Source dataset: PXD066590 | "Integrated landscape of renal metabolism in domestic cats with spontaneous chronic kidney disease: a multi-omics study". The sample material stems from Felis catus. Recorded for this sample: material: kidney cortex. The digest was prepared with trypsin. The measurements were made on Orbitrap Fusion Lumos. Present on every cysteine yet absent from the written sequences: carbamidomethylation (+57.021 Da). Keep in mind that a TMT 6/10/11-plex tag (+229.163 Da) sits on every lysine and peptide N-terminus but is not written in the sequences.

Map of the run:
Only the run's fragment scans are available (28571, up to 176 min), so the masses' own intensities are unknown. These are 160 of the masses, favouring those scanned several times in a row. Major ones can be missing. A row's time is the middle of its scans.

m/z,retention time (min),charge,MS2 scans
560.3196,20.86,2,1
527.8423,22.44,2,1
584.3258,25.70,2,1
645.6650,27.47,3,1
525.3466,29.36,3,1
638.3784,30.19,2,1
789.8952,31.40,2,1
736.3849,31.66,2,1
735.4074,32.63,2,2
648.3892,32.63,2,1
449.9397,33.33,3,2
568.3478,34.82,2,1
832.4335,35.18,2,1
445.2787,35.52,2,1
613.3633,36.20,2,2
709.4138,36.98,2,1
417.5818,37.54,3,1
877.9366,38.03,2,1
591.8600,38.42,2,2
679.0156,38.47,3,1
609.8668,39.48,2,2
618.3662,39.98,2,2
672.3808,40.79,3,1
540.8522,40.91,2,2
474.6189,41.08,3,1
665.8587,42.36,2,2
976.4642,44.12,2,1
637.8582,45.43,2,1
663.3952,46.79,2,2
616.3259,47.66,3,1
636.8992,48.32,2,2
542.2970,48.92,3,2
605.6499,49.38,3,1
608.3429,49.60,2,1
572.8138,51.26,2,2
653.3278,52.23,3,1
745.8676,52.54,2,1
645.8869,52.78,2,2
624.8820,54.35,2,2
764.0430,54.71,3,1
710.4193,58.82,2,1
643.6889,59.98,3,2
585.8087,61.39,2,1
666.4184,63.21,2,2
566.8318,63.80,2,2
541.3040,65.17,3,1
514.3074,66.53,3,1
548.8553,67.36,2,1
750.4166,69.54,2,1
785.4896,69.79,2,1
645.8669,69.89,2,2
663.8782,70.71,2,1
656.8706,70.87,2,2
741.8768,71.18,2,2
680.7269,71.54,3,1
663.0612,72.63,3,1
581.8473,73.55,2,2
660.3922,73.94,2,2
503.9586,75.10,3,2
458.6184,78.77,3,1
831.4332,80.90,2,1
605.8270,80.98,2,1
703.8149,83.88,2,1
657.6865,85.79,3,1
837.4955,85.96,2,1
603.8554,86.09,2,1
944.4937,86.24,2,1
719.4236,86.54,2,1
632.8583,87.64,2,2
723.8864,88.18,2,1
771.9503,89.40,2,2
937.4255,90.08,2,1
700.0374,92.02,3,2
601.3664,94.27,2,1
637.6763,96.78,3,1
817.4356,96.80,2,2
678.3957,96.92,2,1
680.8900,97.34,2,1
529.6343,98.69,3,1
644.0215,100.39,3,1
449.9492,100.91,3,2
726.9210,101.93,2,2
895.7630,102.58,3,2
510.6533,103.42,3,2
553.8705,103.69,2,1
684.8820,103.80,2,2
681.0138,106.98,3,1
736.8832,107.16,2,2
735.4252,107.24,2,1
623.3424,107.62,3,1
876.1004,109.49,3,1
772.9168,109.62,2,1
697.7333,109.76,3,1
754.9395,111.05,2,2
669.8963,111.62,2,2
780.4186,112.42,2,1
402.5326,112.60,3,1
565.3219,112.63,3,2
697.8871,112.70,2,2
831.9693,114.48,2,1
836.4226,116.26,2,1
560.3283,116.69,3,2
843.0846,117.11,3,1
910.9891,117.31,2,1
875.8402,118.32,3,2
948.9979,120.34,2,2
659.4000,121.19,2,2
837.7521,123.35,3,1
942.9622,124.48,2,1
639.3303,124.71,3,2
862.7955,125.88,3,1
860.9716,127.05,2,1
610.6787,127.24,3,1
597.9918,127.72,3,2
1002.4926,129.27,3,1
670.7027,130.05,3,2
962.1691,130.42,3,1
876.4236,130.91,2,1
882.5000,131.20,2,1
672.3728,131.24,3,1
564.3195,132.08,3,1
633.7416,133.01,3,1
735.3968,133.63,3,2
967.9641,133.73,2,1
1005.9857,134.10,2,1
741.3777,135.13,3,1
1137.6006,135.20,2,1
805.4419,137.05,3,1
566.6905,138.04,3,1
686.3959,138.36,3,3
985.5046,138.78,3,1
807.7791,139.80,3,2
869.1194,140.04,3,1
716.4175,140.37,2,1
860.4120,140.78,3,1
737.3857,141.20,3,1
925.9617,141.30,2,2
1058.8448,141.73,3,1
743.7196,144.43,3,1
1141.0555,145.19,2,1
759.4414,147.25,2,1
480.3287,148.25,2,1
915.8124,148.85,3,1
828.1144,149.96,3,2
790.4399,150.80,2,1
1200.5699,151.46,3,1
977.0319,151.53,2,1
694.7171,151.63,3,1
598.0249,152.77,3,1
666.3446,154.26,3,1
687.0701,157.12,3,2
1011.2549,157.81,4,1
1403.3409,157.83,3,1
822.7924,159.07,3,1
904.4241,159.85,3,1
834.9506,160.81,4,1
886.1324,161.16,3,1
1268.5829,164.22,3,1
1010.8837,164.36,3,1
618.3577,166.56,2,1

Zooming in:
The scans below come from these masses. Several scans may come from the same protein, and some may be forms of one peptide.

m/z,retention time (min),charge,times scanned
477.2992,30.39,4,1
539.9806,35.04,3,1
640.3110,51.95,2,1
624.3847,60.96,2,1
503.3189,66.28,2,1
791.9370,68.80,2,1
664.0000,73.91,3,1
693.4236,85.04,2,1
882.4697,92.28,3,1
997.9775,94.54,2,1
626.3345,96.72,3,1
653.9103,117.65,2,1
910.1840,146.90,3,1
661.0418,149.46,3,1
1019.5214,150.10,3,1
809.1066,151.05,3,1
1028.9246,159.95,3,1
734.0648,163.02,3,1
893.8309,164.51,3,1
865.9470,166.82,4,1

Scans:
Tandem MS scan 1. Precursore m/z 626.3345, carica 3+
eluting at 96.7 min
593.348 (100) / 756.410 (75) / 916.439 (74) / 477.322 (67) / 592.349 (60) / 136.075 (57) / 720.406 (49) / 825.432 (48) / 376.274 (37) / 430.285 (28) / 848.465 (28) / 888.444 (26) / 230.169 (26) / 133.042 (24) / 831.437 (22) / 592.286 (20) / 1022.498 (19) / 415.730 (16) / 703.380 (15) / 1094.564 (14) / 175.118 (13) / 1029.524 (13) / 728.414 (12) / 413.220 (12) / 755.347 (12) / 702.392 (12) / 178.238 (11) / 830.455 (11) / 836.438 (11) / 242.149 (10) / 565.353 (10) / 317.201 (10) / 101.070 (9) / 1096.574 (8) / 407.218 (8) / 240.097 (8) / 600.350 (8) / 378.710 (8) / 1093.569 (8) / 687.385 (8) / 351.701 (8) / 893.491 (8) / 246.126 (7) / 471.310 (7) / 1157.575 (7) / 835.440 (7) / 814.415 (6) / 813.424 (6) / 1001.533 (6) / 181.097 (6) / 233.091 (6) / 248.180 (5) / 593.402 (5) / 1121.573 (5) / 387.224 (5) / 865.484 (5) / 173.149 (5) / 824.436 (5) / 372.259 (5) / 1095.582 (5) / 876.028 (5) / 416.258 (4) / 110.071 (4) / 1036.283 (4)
Annotated peaks: y1+ 376.27, y2+ 477.32, y3+ 592.35, y4+ 720.41, y5+ 848.47, y7+ 1121.57, b1+ 317.20, b2+ 430.29, b3+ 593.35, b4+ 756.41, b5+ 916.44, b6+ 1029.52, b7+ 1157.58, y4-H2O+ 702.39, y4-NH3+ 703.38, y4-H2O++ 351.70, y5-H2O+ 830.46, y5-NH3+ 831.44, y5-H2O++ 415.73, a3+ 565.35, a4+ 728.41, a5+ 888.44, a6+ 1001.53, internal IQ 242.15, imm. Q 101.07, imm. C(cam) 133.04, imm. Y 136.08, cleaved tag 230.17
Putative peptide: SLYYCIQQDTK [99%]
Protein: Annexin (ANXA2, A0ABI8A2I2)

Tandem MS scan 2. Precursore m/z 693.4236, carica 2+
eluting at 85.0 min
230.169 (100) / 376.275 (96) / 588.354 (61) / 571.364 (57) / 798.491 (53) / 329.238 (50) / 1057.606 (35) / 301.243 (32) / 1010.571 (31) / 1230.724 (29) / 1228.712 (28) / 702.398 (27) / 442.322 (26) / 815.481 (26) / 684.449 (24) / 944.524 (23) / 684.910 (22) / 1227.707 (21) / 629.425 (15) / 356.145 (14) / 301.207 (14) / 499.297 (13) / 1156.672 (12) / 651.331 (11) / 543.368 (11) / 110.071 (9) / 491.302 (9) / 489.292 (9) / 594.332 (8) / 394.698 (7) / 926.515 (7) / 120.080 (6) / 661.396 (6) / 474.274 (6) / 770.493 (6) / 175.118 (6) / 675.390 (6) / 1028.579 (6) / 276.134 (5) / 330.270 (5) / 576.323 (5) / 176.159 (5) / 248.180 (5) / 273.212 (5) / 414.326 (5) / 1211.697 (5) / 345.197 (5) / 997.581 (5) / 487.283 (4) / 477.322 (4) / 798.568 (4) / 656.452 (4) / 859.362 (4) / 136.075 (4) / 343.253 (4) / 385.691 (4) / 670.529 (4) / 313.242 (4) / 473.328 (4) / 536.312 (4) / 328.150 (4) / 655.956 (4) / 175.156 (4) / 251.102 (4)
Annotated peaks: y1+ 376.28, y2+ 491.30, y3+ 588.35, y4+ 702.40, y5+ 815.48, y6+ 944.52, y7+ 1057.61, b1+ 329.24, b2+ 442.32, b3+ 571.36, b4+ 684.45, b5+ 798.49, b7+ 1010.57, y2-NH3+ 474.27, y6-H2O+ 926.52, a1+ 301.24, a2+ 414.33, a3+ 543.37, a4+ 656.45, a5+ 770.49, prec-NH3++ 684.91, cleaved tag 230.17
Putative peptide: VIELNPDK [99%]
Protein: FAD/NAD(P)-binding domain-containing protein (CBLIF, A0ABI7X8H4)

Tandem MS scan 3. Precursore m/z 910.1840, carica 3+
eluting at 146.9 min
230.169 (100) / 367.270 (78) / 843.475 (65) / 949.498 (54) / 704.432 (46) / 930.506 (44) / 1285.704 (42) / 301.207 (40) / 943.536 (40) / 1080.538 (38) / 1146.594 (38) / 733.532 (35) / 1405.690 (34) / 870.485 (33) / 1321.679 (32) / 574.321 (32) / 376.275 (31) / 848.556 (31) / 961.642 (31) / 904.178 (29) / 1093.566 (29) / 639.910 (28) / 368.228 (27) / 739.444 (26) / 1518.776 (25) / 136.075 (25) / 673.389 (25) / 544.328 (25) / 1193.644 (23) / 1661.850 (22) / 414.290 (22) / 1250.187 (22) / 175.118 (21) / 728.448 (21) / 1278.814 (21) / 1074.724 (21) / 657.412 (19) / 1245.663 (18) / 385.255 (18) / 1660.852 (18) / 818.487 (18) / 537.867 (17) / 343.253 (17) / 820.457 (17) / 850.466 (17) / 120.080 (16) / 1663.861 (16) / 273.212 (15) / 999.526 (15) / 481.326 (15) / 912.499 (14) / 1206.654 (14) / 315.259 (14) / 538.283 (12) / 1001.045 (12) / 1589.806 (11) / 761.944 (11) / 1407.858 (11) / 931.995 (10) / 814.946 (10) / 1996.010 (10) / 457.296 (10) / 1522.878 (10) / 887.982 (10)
Annotated peaks: y1+ 376.28, y2+ 733.53, y2++ 367.27, y3+ 848.56, y4+ 961.64, y4++ 481.33, y5+ 1074.72, y5++ 537.87, y7+ 1278.81, y7++ 639.91, y8+ 1407.86, y8++ 704.43, y9+ 1522.88, y9++ 761.94, y10++ 818.49, y12++ 943.54, y13++ 1001.05, y18++ 1193.64, b1+ 343.25, b3+ 457.30, b4+ 544.33, b5+ 657.41, b6+ 728.45, b7+ 843.48, b8+ 930.51, b9+ 1093.57, b10+ 1206.65, b11+ 1321.68, b17+ 1996.01, b8-H2O+ 912.50, a1+ 315.26, prec-H2O+++ 904.18, imm. F 120.08, imm. Y 136.08, cleaved tag 230.17
Putative peptide: LGGSLADSYLDEGFLLDKK [99%]
Protein: T-complex protein 1 subunit beta (CCT2, A0ABI7WXP9)

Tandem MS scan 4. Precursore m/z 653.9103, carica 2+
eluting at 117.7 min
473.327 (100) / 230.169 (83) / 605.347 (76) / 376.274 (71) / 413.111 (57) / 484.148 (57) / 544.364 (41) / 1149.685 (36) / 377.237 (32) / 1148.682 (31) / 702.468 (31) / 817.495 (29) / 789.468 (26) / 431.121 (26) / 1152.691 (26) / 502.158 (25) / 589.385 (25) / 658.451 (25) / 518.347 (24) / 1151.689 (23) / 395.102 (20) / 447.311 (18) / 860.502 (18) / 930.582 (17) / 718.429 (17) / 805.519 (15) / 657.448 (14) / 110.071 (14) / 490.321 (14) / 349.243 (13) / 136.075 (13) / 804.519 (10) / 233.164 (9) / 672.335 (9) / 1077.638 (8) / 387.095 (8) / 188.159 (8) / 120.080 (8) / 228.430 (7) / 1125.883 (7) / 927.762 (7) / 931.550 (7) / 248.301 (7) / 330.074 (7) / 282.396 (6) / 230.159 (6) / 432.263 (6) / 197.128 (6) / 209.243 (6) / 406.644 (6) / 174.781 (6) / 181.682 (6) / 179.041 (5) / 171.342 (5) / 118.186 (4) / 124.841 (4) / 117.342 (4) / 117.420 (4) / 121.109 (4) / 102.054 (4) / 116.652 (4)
Annotated peaks: y1+ 376.27, y2+ 447.31, y3+ 518.35, y4+ 589.39, y5+ 702.47, y6+ 817.50, y7+ 930.58, b1+ 377.24, b2+ 490.32, b3+ 605.35, b4+ 718.43, b5+ 789.47, b6+ 860.50, b7+ 931.55, a1+ 349.24, imm. F 120.08, cleaved tag 230.17
Putative peptide: FIDIAAAK [99%]
Protein: DnaJ homolog subfamily C member 3 (DNAJC3, A0ABI7Y6E4)

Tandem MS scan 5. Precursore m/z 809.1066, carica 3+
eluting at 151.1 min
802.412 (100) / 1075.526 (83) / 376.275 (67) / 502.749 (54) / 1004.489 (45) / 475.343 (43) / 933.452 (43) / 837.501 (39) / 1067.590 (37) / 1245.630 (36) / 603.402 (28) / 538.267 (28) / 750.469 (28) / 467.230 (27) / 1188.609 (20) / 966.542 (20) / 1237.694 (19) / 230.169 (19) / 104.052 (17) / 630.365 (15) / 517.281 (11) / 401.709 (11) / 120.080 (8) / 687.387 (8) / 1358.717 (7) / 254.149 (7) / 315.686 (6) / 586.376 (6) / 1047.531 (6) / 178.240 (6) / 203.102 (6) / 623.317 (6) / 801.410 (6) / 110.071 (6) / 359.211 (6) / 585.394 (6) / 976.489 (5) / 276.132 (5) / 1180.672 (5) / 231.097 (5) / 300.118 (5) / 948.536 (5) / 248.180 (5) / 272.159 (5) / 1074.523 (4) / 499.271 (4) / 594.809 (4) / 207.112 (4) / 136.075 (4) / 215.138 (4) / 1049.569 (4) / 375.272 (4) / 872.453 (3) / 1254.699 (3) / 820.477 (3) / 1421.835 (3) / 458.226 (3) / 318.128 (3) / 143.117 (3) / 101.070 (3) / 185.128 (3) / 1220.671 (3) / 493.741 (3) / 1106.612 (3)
Annotated peaks: y1+ 376.28, y2+ 475.34, y3+ 603.40, y4+ 750.47, y5+ 837.50, y6+ 966.54, y7+ 1067.59, y8+ 1180.67, y9+ 1237.69, b1+ 359.21, b3+ 517.28, b4+ 630.37, b5+ 687.39, b6+ 802.41, b7+ 933.45, b8+ 1004.49, b9+ 1075.53, b10+ 1188.61, b11+ 1245.63, b12+ 1358.72, y3-H2O+ 585.39, y3-NH3+ 586.38, y5-NH3+ 820.48, y6-H2O+ 948.54, y9-NH3+ 1220.67, b3-H2O+ 499.27, a8+ 976.49, a9+ 1047.53, internal AL 185.13, internal TE-CO 203.10, internal TI 215.14, internal TE 231.10, internal GTI-H2O 254.15, internal GTI 272.16, internal FQ 276.13, internal TES-H2O 300.12, internal TES 318.13, imm. Q 101.07, imm. M 104.05, imm. F 120.08, cleaved tag 230.17
Putative peptide: EGTIGDMAALGITESFQVK [99%]
Protein: T-complex protein 1 subunit beta (CCT2, A0ABI7WXP9)

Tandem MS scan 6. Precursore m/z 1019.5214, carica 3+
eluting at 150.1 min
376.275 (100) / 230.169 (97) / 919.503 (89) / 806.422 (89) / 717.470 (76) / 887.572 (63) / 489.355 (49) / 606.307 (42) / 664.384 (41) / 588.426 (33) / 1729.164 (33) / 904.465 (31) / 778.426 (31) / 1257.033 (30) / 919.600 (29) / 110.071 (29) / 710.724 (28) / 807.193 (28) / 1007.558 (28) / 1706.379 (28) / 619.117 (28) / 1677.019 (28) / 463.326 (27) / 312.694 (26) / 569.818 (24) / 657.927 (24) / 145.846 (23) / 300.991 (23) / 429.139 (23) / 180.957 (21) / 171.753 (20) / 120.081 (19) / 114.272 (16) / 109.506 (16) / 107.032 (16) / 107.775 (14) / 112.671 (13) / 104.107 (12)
Annotated peaks: y1+ 376.28, y2+ 489.36, y3+ 588.43, y4+ 717.47, y6+ 887.57, b3+ 606.31, b5+ 806.42, b6+ 919.50, a5+ 778.43, imm. F 120.08, cleaved tag 230.17
Putative peptide: NFDSIISSNCTEELENSGIEVLK [90%]
Protein: Glutathione-disulfide reductase (A0ABI7YTM7)

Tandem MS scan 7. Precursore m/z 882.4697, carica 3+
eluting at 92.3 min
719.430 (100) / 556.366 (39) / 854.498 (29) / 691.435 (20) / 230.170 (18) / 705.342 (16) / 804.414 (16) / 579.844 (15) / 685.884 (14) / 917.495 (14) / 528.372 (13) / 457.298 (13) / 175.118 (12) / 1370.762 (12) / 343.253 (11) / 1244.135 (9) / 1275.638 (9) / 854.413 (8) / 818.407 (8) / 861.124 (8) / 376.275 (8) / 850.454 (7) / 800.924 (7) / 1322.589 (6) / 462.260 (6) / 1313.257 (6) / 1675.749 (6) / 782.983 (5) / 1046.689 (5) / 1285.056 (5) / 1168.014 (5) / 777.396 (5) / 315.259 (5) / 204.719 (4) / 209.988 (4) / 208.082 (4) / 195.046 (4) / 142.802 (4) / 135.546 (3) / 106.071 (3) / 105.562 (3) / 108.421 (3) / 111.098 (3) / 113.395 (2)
Annotated peaks: y1+ 175.12, y8++ 579.84, y10+ 1370.76, y10++ 685.88, y12++ 800.92, b4+ 705.34, b5+ 804.41, b6+ 917.50, b9+ 1275.64, cleaved tag 230.17
Putative peptide: VCSEVLQTEPDNVNALKDR [90%]
Protein: DnaJ homolog subfamily C member 3 (DNAJC3, A0ABI7Y6E4)

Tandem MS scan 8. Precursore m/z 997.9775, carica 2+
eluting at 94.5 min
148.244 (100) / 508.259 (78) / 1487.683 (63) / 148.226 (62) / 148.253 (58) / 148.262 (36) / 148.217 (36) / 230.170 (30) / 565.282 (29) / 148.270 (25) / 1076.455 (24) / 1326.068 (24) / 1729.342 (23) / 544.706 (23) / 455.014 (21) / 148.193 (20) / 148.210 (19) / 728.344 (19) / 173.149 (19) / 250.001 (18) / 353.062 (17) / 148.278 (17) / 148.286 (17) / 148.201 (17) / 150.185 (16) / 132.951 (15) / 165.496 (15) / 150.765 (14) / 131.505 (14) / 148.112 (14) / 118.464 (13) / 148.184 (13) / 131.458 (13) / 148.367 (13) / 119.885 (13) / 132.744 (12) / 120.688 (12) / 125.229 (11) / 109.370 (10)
Annotated peaks: y13+ 1487.68, b2+ 508.26, b3+ 565.28, b4+ 728.34, b7+ 1076.46, cleaved tag 230.17
Putative peptide: YDGYTSCPLVTGYNR [90%]
Protein: FAD/NAD(P)-binding domain-containing protein (CBLIF, A0ABI7X8H4)

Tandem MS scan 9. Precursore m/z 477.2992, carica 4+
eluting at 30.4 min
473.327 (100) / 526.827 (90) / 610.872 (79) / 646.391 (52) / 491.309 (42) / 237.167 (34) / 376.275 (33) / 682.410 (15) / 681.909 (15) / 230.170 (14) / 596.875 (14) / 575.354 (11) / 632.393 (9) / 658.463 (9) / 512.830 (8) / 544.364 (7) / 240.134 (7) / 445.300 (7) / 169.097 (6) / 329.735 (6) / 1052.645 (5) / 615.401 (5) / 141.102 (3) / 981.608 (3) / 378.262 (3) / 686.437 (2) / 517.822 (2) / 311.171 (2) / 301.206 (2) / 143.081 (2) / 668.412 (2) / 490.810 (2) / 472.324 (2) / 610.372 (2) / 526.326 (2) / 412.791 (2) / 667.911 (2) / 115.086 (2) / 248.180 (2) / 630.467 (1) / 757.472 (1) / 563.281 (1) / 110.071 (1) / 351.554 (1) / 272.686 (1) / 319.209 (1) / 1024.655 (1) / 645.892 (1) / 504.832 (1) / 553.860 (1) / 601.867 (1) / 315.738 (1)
Annotated peaks: y1+ 376.28, y2+ 473.33, y2++ 237.17, y3+ 544.36, y3++ 272.69, y4+ 615.40, y5+ 686.44, y6+ 757.47, b1+ 301.21, b2+ 658.46, b2++ 329.74, b3++ 378.26, b5+ 981.61, b5++ 491.31, b6+ 1052.65, b6++ 526.83, b7++ 575.35, b8++ 610.87, b9++ 646.39, b10++ 681.91, b6-H2O++ 517.82, b8-H2O++ 601.87, a2+ 630.47, a6+ 1024.66, internal AA-CO 115.09, internal AP-CO 141.10, internal AA 143.08, internal AP 169.10, internal APA 240.13, internal APAA 311.17, internal PPEAPA 563.28, cleaved tag 230.17, b10++ isotope 682.41
Putative peptide: AKPPEAPAAAAPK [99%]
Protein: Dihydrolipoyllysine-residue succinyltransferase component of 2-oxoglutarate dehydrogenase complex, mitochondrial (DLST, A0ABI8ACZ6)

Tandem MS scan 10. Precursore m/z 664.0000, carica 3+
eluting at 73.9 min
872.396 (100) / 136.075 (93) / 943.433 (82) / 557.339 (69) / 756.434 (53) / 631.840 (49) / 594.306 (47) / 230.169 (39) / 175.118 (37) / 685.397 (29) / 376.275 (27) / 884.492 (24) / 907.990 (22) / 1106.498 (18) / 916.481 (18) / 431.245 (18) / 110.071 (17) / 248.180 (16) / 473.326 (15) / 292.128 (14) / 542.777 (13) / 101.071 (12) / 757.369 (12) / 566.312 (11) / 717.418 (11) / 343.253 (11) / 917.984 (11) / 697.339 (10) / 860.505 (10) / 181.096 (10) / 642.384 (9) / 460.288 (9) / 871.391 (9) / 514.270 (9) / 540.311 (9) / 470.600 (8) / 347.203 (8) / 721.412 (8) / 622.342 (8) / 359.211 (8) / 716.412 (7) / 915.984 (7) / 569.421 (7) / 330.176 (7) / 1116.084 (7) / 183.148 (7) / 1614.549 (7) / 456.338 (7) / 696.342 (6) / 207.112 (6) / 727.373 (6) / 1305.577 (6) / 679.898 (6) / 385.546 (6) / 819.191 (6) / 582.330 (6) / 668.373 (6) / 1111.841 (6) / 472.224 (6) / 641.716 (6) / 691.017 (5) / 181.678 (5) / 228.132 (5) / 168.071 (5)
Annotated peaks: y1+ 175.12, y3+ 347.20, y4+ 460.29, y5+ 557.34, y6+ 685.40, y7+ 756.43, y8+ 884.49, b2+ 431.25, b3+ 594.31, b4+ 757.37, b5+ 872.40, b6+ 943.43, b7+ 1106.50, y3-NH3+ 330.18, y5-NH3+ 540.31, y6-NH3+ 668.37, a3+ 566.31, internal YQ 292.13, imm. Q 101.07, imm. Y 136.08, cleaved tag 230.17
Putative peptide: SNYYDAYQAQPLATR [99%]
Protein: Claudin (CLDN2, A0ABI7Y4F0)

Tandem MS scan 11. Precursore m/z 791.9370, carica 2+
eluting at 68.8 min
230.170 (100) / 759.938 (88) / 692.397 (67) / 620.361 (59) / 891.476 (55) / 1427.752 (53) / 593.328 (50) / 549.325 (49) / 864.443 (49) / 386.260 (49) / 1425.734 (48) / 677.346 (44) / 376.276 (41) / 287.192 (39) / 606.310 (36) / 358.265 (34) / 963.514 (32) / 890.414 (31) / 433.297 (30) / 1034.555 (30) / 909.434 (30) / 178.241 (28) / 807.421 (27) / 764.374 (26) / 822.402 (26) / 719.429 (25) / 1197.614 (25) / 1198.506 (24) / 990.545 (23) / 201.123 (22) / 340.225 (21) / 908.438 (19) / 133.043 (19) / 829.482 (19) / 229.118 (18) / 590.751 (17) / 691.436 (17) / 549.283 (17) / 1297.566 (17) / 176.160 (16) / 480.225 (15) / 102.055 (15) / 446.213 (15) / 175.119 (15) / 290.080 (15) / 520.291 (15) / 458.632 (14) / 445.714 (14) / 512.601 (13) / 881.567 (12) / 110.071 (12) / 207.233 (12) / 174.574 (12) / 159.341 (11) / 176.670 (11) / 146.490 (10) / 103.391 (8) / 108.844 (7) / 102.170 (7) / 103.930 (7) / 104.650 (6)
Annotated peaks: y1+ 376.28, y2+ 433.30, y3+ 593.33, y4+ 692.40, y5+ 807.42, y6+ 864.44, y7+ 963.51, y8+ 1034.56, y9+ 1197.61, b1+ 287.19, b2+ 386.26, b3+ 549.33, b4+ 620.36, b5+ 719.43, b7+ 891.48, b8+ 990.55, a2+ 358.27, a5+ 691.44, imm. C(cam) 133.04, cleaved tag 230.17
Putative peptide: GVYAVGDVCGK [99%]
Protein: Glutathione-disulfide reductase (A0ABI7YTM7)

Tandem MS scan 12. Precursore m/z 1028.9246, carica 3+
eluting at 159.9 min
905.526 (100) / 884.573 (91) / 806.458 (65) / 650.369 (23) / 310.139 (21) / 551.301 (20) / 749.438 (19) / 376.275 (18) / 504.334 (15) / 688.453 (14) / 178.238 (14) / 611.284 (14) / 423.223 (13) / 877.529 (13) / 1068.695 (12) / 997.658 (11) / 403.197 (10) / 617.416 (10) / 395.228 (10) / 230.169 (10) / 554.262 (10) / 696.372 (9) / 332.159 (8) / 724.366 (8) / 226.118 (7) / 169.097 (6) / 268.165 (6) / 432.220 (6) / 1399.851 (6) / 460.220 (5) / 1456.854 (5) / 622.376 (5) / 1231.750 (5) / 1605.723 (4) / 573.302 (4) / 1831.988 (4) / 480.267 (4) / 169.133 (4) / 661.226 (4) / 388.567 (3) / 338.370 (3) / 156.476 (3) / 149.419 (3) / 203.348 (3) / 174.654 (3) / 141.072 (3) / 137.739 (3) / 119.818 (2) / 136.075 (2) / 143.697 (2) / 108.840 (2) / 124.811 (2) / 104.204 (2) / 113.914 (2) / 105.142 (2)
Annotated peaks: y1+ 376.28, y2+ 504.33, y3+ 617.42, y4+ 688.45, y6+ 884.57, y7+ 997.66, y8+ 1068.70, y9+ 1231.75, y11+ 1399.85, b2+ 480.27, b3+ 551.30, b4+ 650.37, b5+ 749.44, b6+ 806.46, b7+ 905.53, a4+ 622.38, a7+ 877.53, internal PA 169.10, internal GPA 226.12, internal IGP 268.17, internal PPD 310.14, internal PAY 332.16, internal PAYA 403.20, internal PPDI 423.22, internal PPDIM 554.26, internal PPDIMG 611.28, imm. Y 136.08, cleaved tag 230.17
Putative peptide: SYAVVGVPPDIMGIGPAYAIPVALQK [99%]
Protein: Acetyl-CoA acyltransferase 1 (ACAA1, A0ABI7WP67)

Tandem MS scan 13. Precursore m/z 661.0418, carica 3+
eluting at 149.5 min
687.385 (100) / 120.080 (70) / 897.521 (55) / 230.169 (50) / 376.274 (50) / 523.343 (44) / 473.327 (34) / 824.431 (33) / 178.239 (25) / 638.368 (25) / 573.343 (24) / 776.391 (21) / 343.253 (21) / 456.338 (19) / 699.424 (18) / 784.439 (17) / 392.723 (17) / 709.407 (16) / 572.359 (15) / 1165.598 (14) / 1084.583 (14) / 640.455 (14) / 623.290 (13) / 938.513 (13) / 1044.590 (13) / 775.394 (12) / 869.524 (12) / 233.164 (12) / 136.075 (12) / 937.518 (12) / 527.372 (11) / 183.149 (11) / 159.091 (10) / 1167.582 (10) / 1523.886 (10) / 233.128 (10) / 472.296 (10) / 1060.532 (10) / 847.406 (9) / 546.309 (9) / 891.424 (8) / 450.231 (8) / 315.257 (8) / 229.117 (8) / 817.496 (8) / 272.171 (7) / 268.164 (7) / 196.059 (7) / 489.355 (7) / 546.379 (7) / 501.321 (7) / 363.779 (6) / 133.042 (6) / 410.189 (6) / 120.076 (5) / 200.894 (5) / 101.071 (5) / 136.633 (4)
Annotated peaks: y1+ 376.27, y2+ 523.34, y3+ 638.37, y4+ 709.41, y5+ 824.43, y6+ 937.52, y7+ 1084.58, b1+ 343.25, b3+ 501.32, b4+ 572.36, b5+ 687.39, b6+ 784.44, b7+ 897.52, b8+ 1044.59, a1+ 315.26, a3+ 473.33, a7+ 869.52, internal ID 229.12, imm. F 120.08, cleaved tag 230.17, y6+ isotope 938.51
Putative peptide: LTGADPIFIDADFK [99%]
Protein: SURF1-like protein (SURF1, A0ABI7VTM7)

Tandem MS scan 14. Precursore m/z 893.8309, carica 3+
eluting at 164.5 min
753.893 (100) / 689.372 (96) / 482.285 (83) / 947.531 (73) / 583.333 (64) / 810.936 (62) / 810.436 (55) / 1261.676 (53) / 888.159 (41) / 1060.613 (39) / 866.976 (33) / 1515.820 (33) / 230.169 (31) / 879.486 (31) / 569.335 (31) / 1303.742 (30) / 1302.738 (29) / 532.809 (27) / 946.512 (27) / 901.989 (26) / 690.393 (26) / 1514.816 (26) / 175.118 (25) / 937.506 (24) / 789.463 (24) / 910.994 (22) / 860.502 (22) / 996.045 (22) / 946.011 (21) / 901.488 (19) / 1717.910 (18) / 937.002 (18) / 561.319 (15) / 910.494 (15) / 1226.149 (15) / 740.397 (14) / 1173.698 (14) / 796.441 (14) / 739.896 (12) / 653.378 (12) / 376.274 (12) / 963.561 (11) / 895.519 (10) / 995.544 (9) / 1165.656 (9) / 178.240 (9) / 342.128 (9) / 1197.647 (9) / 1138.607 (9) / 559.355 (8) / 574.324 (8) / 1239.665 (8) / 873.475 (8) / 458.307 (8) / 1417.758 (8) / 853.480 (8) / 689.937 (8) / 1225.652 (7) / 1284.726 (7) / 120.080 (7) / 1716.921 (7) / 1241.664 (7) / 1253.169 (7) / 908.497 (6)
Annotated peaks: y1+ 175.12, y4+ 458.31, y5+ 559.36, y6+ 690.39, y7+ 789.46, y8+ 860.50, y9+ 947.53, y10+ 1060.61, y11+ 1173.70, y12+ 1302.74, y13+ 1417.76, y14+ 1514.82, y16+ 1716.92, b5+ 963.56, b5++ 482.29, b6++ 532.81, b7+ 1165.66, b7++ 583.33, b9++ 689.37, b10++ 753.89, b11++ 810.44, b12++ 866.98, b13++ 910.49, b14++ 946.01, b15++ 995.54, y12-H2O+ 1284.73, b7-H2O++ 574.32, b13-H2O++ 901.49, b14-H2O++ 937.00, b14-NH3++ 937.51, prec-NH3+++ 888.16, internal PDE 342.13, imm. F 120.08, cleaved tag 230.17, b11++ isotope 810.94, b13-H2O++ isotope 901.99, b13++ isotope 910.99, b14++ isotope 946.51, b15++ isotope 996.05, y12+ isotope 1303.74, y14+ isotope 1515.82
Putative peptide: GGFKDTTPDELLSAVMTAVLR [99%]
Protein: Acetyl-CoA acyltransferase 1 (ACAA1, A0ABI7WP67)

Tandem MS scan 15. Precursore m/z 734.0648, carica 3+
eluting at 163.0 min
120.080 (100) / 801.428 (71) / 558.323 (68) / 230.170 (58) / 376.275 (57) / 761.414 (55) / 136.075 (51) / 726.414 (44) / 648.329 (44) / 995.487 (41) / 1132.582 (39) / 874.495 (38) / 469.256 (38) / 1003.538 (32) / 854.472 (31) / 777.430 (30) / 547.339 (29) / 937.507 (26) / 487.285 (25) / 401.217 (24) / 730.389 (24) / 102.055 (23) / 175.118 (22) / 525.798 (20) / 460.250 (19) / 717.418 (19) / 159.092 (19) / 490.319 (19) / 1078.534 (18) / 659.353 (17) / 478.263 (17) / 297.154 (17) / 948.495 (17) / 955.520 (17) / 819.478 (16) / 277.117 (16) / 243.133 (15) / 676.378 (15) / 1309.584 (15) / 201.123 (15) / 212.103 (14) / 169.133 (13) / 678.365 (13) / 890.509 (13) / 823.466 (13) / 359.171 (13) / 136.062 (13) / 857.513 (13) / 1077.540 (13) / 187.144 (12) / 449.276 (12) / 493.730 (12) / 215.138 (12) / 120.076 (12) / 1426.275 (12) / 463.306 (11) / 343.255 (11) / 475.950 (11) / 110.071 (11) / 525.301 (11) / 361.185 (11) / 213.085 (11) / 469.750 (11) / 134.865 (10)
Annotated peaks: y1+ 175.12, y3+ 361.19, y4+ 460.25, y6+ 648.33, y7+ 761.41, y8+ 874.50, y9+ 1003.54, y10+ 1132.58, b2+ 487.29, b3+ 558.32, b5+ 726.41, b6+ 854.47, b7+ 955.52, b7-H2O+ 937.51, internal PAQ 297.15, imm. E 102.06, imm. W 159.09, cleaved tag 230.17
Putative peptide: WAAPAQTLEEIISTVGER [99%]
Protein: TNF alpha induced protein 2 (TNFAIP2, A0ABI7X1I2)

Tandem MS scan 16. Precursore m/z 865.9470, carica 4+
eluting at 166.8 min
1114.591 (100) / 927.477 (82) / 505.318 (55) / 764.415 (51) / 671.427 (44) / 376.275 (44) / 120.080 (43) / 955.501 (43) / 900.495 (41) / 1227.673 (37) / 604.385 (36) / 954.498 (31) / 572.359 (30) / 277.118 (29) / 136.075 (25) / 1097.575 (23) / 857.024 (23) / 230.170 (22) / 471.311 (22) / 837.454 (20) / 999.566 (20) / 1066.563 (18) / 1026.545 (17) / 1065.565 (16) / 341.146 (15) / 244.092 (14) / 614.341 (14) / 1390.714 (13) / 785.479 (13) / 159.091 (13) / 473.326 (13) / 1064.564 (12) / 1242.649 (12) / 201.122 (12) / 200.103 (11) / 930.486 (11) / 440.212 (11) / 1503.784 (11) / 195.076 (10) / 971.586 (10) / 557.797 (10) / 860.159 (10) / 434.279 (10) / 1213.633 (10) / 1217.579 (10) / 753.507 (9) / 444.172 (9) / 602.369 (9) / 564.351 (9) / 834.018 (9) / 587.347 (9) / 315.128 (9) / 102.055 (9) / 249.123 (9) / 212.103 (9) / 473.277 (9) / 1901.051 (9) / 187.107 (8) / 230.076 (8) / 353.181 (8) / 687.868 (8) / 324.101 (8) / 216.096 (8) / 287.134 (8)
Annotated peaks: y1+ 376.28, y2+ 505.32, y3+ 604.39, y4+ 764.42, y5+ 927.48, y6+ 1026.55, y7+ 1097.58, b3+ 471.31, b4+ 572.36, b5+ 671.43, b7+ 900.50, b8+ 999.57, b9+ 1114.59, b10+ 1227.67, b12+ 1503.78, internal QA 200.10, internal TV 201.12, internal SQ 216.10, internal ND 230.08, internal NE 244.09, internal FE-CO 249.12, internal FE 277.12, internal ASQ 287.13, internal NEA 315.13, internal YC 324.10, internal NDVD 444.17, imm. E 102.06, imm. F 120.08, imm. Y 136.08, cleaved tag 230.17
Putative peptide: AGLTVNDVDIFEINEAFASQAVYCVEK [99%]
Protein: Acetyl-CoA acyltransferase 1 (ACAA1, A0ABI7WP67)

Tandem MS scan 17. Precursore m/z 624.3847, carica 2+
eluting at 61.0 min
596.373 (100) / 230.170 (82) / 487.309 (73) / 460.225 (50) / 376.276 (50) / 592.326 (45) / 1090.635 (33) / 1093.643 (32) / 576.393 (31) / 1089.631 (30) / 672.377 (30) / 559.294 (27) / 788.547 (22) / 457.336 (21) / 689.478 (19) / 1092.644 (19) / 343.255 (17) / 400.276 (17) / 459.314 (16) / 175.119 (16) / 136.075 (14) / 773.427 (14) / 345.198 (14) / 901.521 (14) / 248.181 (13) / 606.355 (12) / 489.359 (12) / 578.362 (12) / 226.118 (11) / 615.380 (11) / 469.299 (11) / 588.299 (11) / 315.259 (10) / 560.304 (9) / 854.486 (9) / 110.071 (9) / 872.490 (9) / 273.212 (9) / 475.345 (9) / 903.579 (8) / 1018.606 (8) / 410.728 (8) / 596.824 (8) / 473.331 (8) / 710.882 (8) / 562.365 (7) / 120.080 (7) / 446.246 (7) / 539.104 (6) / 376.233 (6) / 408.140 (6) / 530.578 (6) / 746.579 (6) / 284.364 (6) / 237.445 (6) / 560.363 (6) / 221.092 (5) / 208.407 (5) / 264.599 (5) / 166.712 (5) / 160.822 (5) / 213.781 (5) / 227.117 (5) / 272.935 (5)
Annotated peaks: y1+ 376.28, y2+ 475.35, y3+ 576.39, y4+ 689.48, y5+ 788.55, y6+ 903.58, b1+ 345.20, b2+ 460.23, b3+ 559.29, b4+ 672.38, b5+ 773.43, b6+ 872.49, y2-H2O+ 457.34, b6-H2O+ 854.49, prec-H2O++ 615.38, cleaved tag 230.17
Putative peptide: DDVITVK [99%]
Protein: Dihydrolipoyllysine-residue succinyltransferase component of 2-oxoglutarate dehydrogenase complex, mitochondrial (DLST, A0ABI8ACZ6)

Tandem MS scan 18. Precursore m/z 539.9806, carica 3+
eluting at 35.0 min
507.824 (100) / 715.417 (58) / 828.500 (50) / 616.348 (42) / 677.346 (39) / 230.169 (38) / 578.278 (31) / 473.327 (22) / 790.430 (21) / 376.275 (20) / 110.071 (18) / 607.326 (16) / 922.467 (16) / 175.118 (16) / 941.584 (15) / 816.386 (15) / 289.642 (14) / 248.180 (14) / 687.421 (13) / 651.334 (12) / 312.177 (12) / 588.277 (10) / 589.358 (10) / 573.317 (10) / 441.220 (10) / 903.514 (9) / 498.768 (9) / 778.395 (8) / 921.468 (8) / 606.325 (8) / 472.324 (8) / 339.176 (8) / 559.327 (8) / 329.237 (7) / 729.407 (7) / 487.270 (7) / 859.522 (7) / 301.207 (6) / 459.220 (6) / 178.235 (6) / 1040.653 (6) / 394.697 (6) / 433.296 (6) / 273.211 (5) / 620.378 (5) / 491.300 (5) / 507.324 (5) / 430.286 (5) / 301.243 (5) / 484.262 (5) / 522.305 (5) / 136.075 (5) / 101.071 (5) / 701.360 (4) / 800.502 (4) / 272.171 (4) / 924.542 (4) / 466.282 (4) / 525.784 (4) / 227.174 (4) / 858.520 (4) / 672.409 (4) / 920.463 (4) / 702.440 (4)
Annotated peaks: y1+ 175.12, y2+ 312.18, y3+ 441.22, y4+ 578.28, y4++ 289.64, y5+ 677.35, y5++ 339.18, y6+ 790.43, y7+ 903.51, b2+ 430.29, b3+ 559.33, b4+ 616.35, b5+ 715.42, b6+ 828.50, b7+ 941.58, b8+ 1040.65, b9++ 589.36, a5+ 687.42, a6+ 800.50, internal LI 227.17, imm. H 110.07, cleaved tag 230.17
Putative peptide: TVEGVLIVHEHR [99%]
Protein: Cleavage and polyadenylation specificity factor subunit 5 (NUDT21, A0ABI7W0Y5)

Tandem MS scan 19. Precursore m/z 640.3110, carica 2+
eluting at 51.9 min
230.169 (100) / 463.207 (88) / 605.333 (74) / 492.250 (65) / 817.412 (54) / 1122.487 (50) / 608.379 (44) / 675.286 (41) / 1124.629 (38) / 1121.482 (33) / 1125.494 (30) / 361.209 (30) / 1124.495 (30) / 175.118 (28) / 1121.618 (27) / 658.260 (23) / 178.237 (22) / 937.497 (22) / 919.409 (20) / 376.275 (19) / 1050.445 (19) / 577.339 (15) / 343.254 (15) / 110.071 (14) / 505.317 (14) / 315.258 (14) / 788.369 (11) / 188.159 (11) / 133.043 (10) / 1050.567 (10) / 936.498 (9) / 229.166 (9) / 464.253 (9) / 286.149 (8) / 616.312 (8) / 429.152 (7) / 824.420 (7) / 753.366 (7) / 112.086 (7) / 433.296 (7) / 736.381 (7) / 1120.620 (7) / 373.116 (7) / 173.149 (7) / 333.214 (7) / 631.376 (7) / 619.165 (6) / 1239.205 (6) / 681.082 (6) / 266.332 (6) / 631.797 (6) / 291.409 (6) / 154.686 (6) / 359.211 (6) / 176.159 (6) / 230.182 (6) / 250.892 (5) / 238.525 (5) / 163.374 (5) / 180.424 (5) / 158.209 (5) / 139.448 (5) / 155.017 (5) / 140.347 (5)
Annotated peaks: y1+ 175.12, y3+ 463.21, y5+ 675.29, y6+ 788.37, y7+ 919.41, b1+ 361.21, b2+ 492.25, b3+ 605.33, b5+ 817.41, y2-NH3+ 286.15, y5-NH3+ 658.26, a1+ 333.21, a2+ 464.25, a3+ 577.34, prec-NH3++ 631.80, internal PDC 373.12, imm. R-NH3 112.09, imm. C(cam) 133.04, cleaved tag 230.17
Putative peptide: MMIPDCQR [99%]
Protein: Tubulin-specific chaperone A (TBCA, A0ABI7YUD5)

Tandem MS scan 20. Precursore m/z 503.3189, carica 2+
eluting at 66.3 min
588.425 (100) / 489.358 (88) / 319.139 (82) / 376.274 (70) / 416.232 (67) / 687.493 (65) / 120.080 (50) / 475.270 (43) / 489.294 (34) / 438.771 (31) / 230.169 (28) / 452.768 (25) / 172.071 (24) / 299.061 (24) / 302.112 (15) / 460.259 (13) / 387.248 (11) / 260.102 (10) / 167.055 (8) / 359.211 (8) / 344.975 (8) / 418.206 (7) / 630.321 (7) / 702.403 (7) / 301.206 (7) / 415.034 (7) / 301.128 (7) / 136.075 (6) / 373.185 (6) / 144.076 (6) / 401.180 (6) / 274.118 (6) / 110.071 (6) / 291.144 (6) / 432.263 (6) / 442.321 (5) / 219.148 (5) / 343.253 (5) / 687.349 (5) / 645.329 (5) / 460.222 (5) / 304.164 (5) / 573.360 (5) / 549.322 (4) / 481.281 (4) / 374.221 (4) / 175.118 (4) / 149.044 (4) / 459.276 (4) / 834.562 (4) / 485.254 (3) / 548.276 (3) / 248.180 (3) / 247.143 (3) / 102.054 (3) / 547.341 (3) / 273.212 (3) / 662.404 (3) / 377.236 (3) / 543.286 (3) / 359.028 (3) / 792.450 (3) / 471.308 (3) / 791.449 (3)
Annotated peaks: nothing assigned
Putative peptide: no confident match

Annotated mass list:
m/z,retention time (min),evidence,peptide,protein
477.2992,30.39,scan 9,AKPPEAPAAAAPK,DLST
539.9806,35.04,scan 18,TVEGVLIVHEHR,NUDT21
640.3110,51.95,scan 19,MMIPDCQR,TBCA
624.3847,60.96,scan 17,DDVITVK,DLST
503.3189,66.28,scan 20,not assigned,-
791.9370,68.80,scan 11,GVYAVGDVCGK,Glutathione-disulfide reductase (A0ABI7YTM7)
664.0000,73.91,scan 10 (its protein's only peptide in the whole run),SNYYDAYQAQPLATR,CLDN2 (rests on one peptide)
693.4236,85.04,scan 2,VIELNPDK,CBLIF
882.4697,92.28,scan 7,VCSEVLQTEPDNVNALKDR,DNAJC3
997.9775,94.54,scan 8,YDGYTSCPLVTGYNR,CBLIF
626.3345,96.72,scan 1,SLYYCIQQDTK,ANXA2
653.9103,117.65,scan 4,FIDIAAAK,DNAJC3
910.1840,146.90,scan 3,LGGSLADSYLDEGFLLDKK,CCT2
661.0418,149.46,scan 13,LTGADPIFIDADFK,SURF1
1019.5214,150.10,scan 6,NFDSIISSNCTEELENSGIEVLK,Glutathione-disulfide reductase (A0ABI7YTM7)
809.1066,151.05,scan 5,EGTIGDMAALGITESFQVK,CCT2
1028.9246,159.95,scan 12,SYAVVGVPPDIMGIGPAYAIPVALQK,ACAA1
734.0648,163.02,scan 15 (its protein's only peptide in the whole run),WAAPAQTLEEIISTVGER,TNFAIP2 (rests on one peptide)
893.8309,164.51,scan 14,GGFKDTTPDELLSAVMTAVLR,ACAA1
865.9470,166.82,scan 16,AGLTVNDVDIFEINEAFASQAVYCVEK,ACAA1

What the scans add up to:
- Scans 2 and 8: 2 peptides of FAD/NAD(P)-binding domain-containing protein (CBLIF, A0ABI7X8H4). These scans cover residues 195-202 and 450-464 of its 527 residues.
- Scans 3 and 5: 2 peptides of T-complex protein 1 subunit beta (CCT2, A0ABI7WXP9). These scans cover residues 205-223 and 482-500 of its 535 residues.
- Scans 4 and 7: 2 peptides of DnaJ homolog subfamily C member 3 (DNAJC3, A0ABI7Y6E4). These scans cover residues 328-346 and 439-446 of its 504 residues.
- Scans 6 and 11: 2 peptides of Glutathione-disulfide reductase (A0ABI7YTM7). These scans cover residues 308-330 and 408-418 of its 561 residues.
- Scans 9 and 17: 2 peptides of Dihydrolipoyllysine-residue succinyltransferase component of 2-oxoglutarate dehydrogenase complex, mitochondrial (DLST, A0ABI8ACZ6). These scans cover residues 73-79 and 158-170 of its 459 residues.
- Scans 12, 14 and 16: 3 peptides of Acetyl-CoA acyltransferase 1 (ACAA1, A0ABI7WP67). These scans cover residues 56-76 and 308-360 of its 426 residues.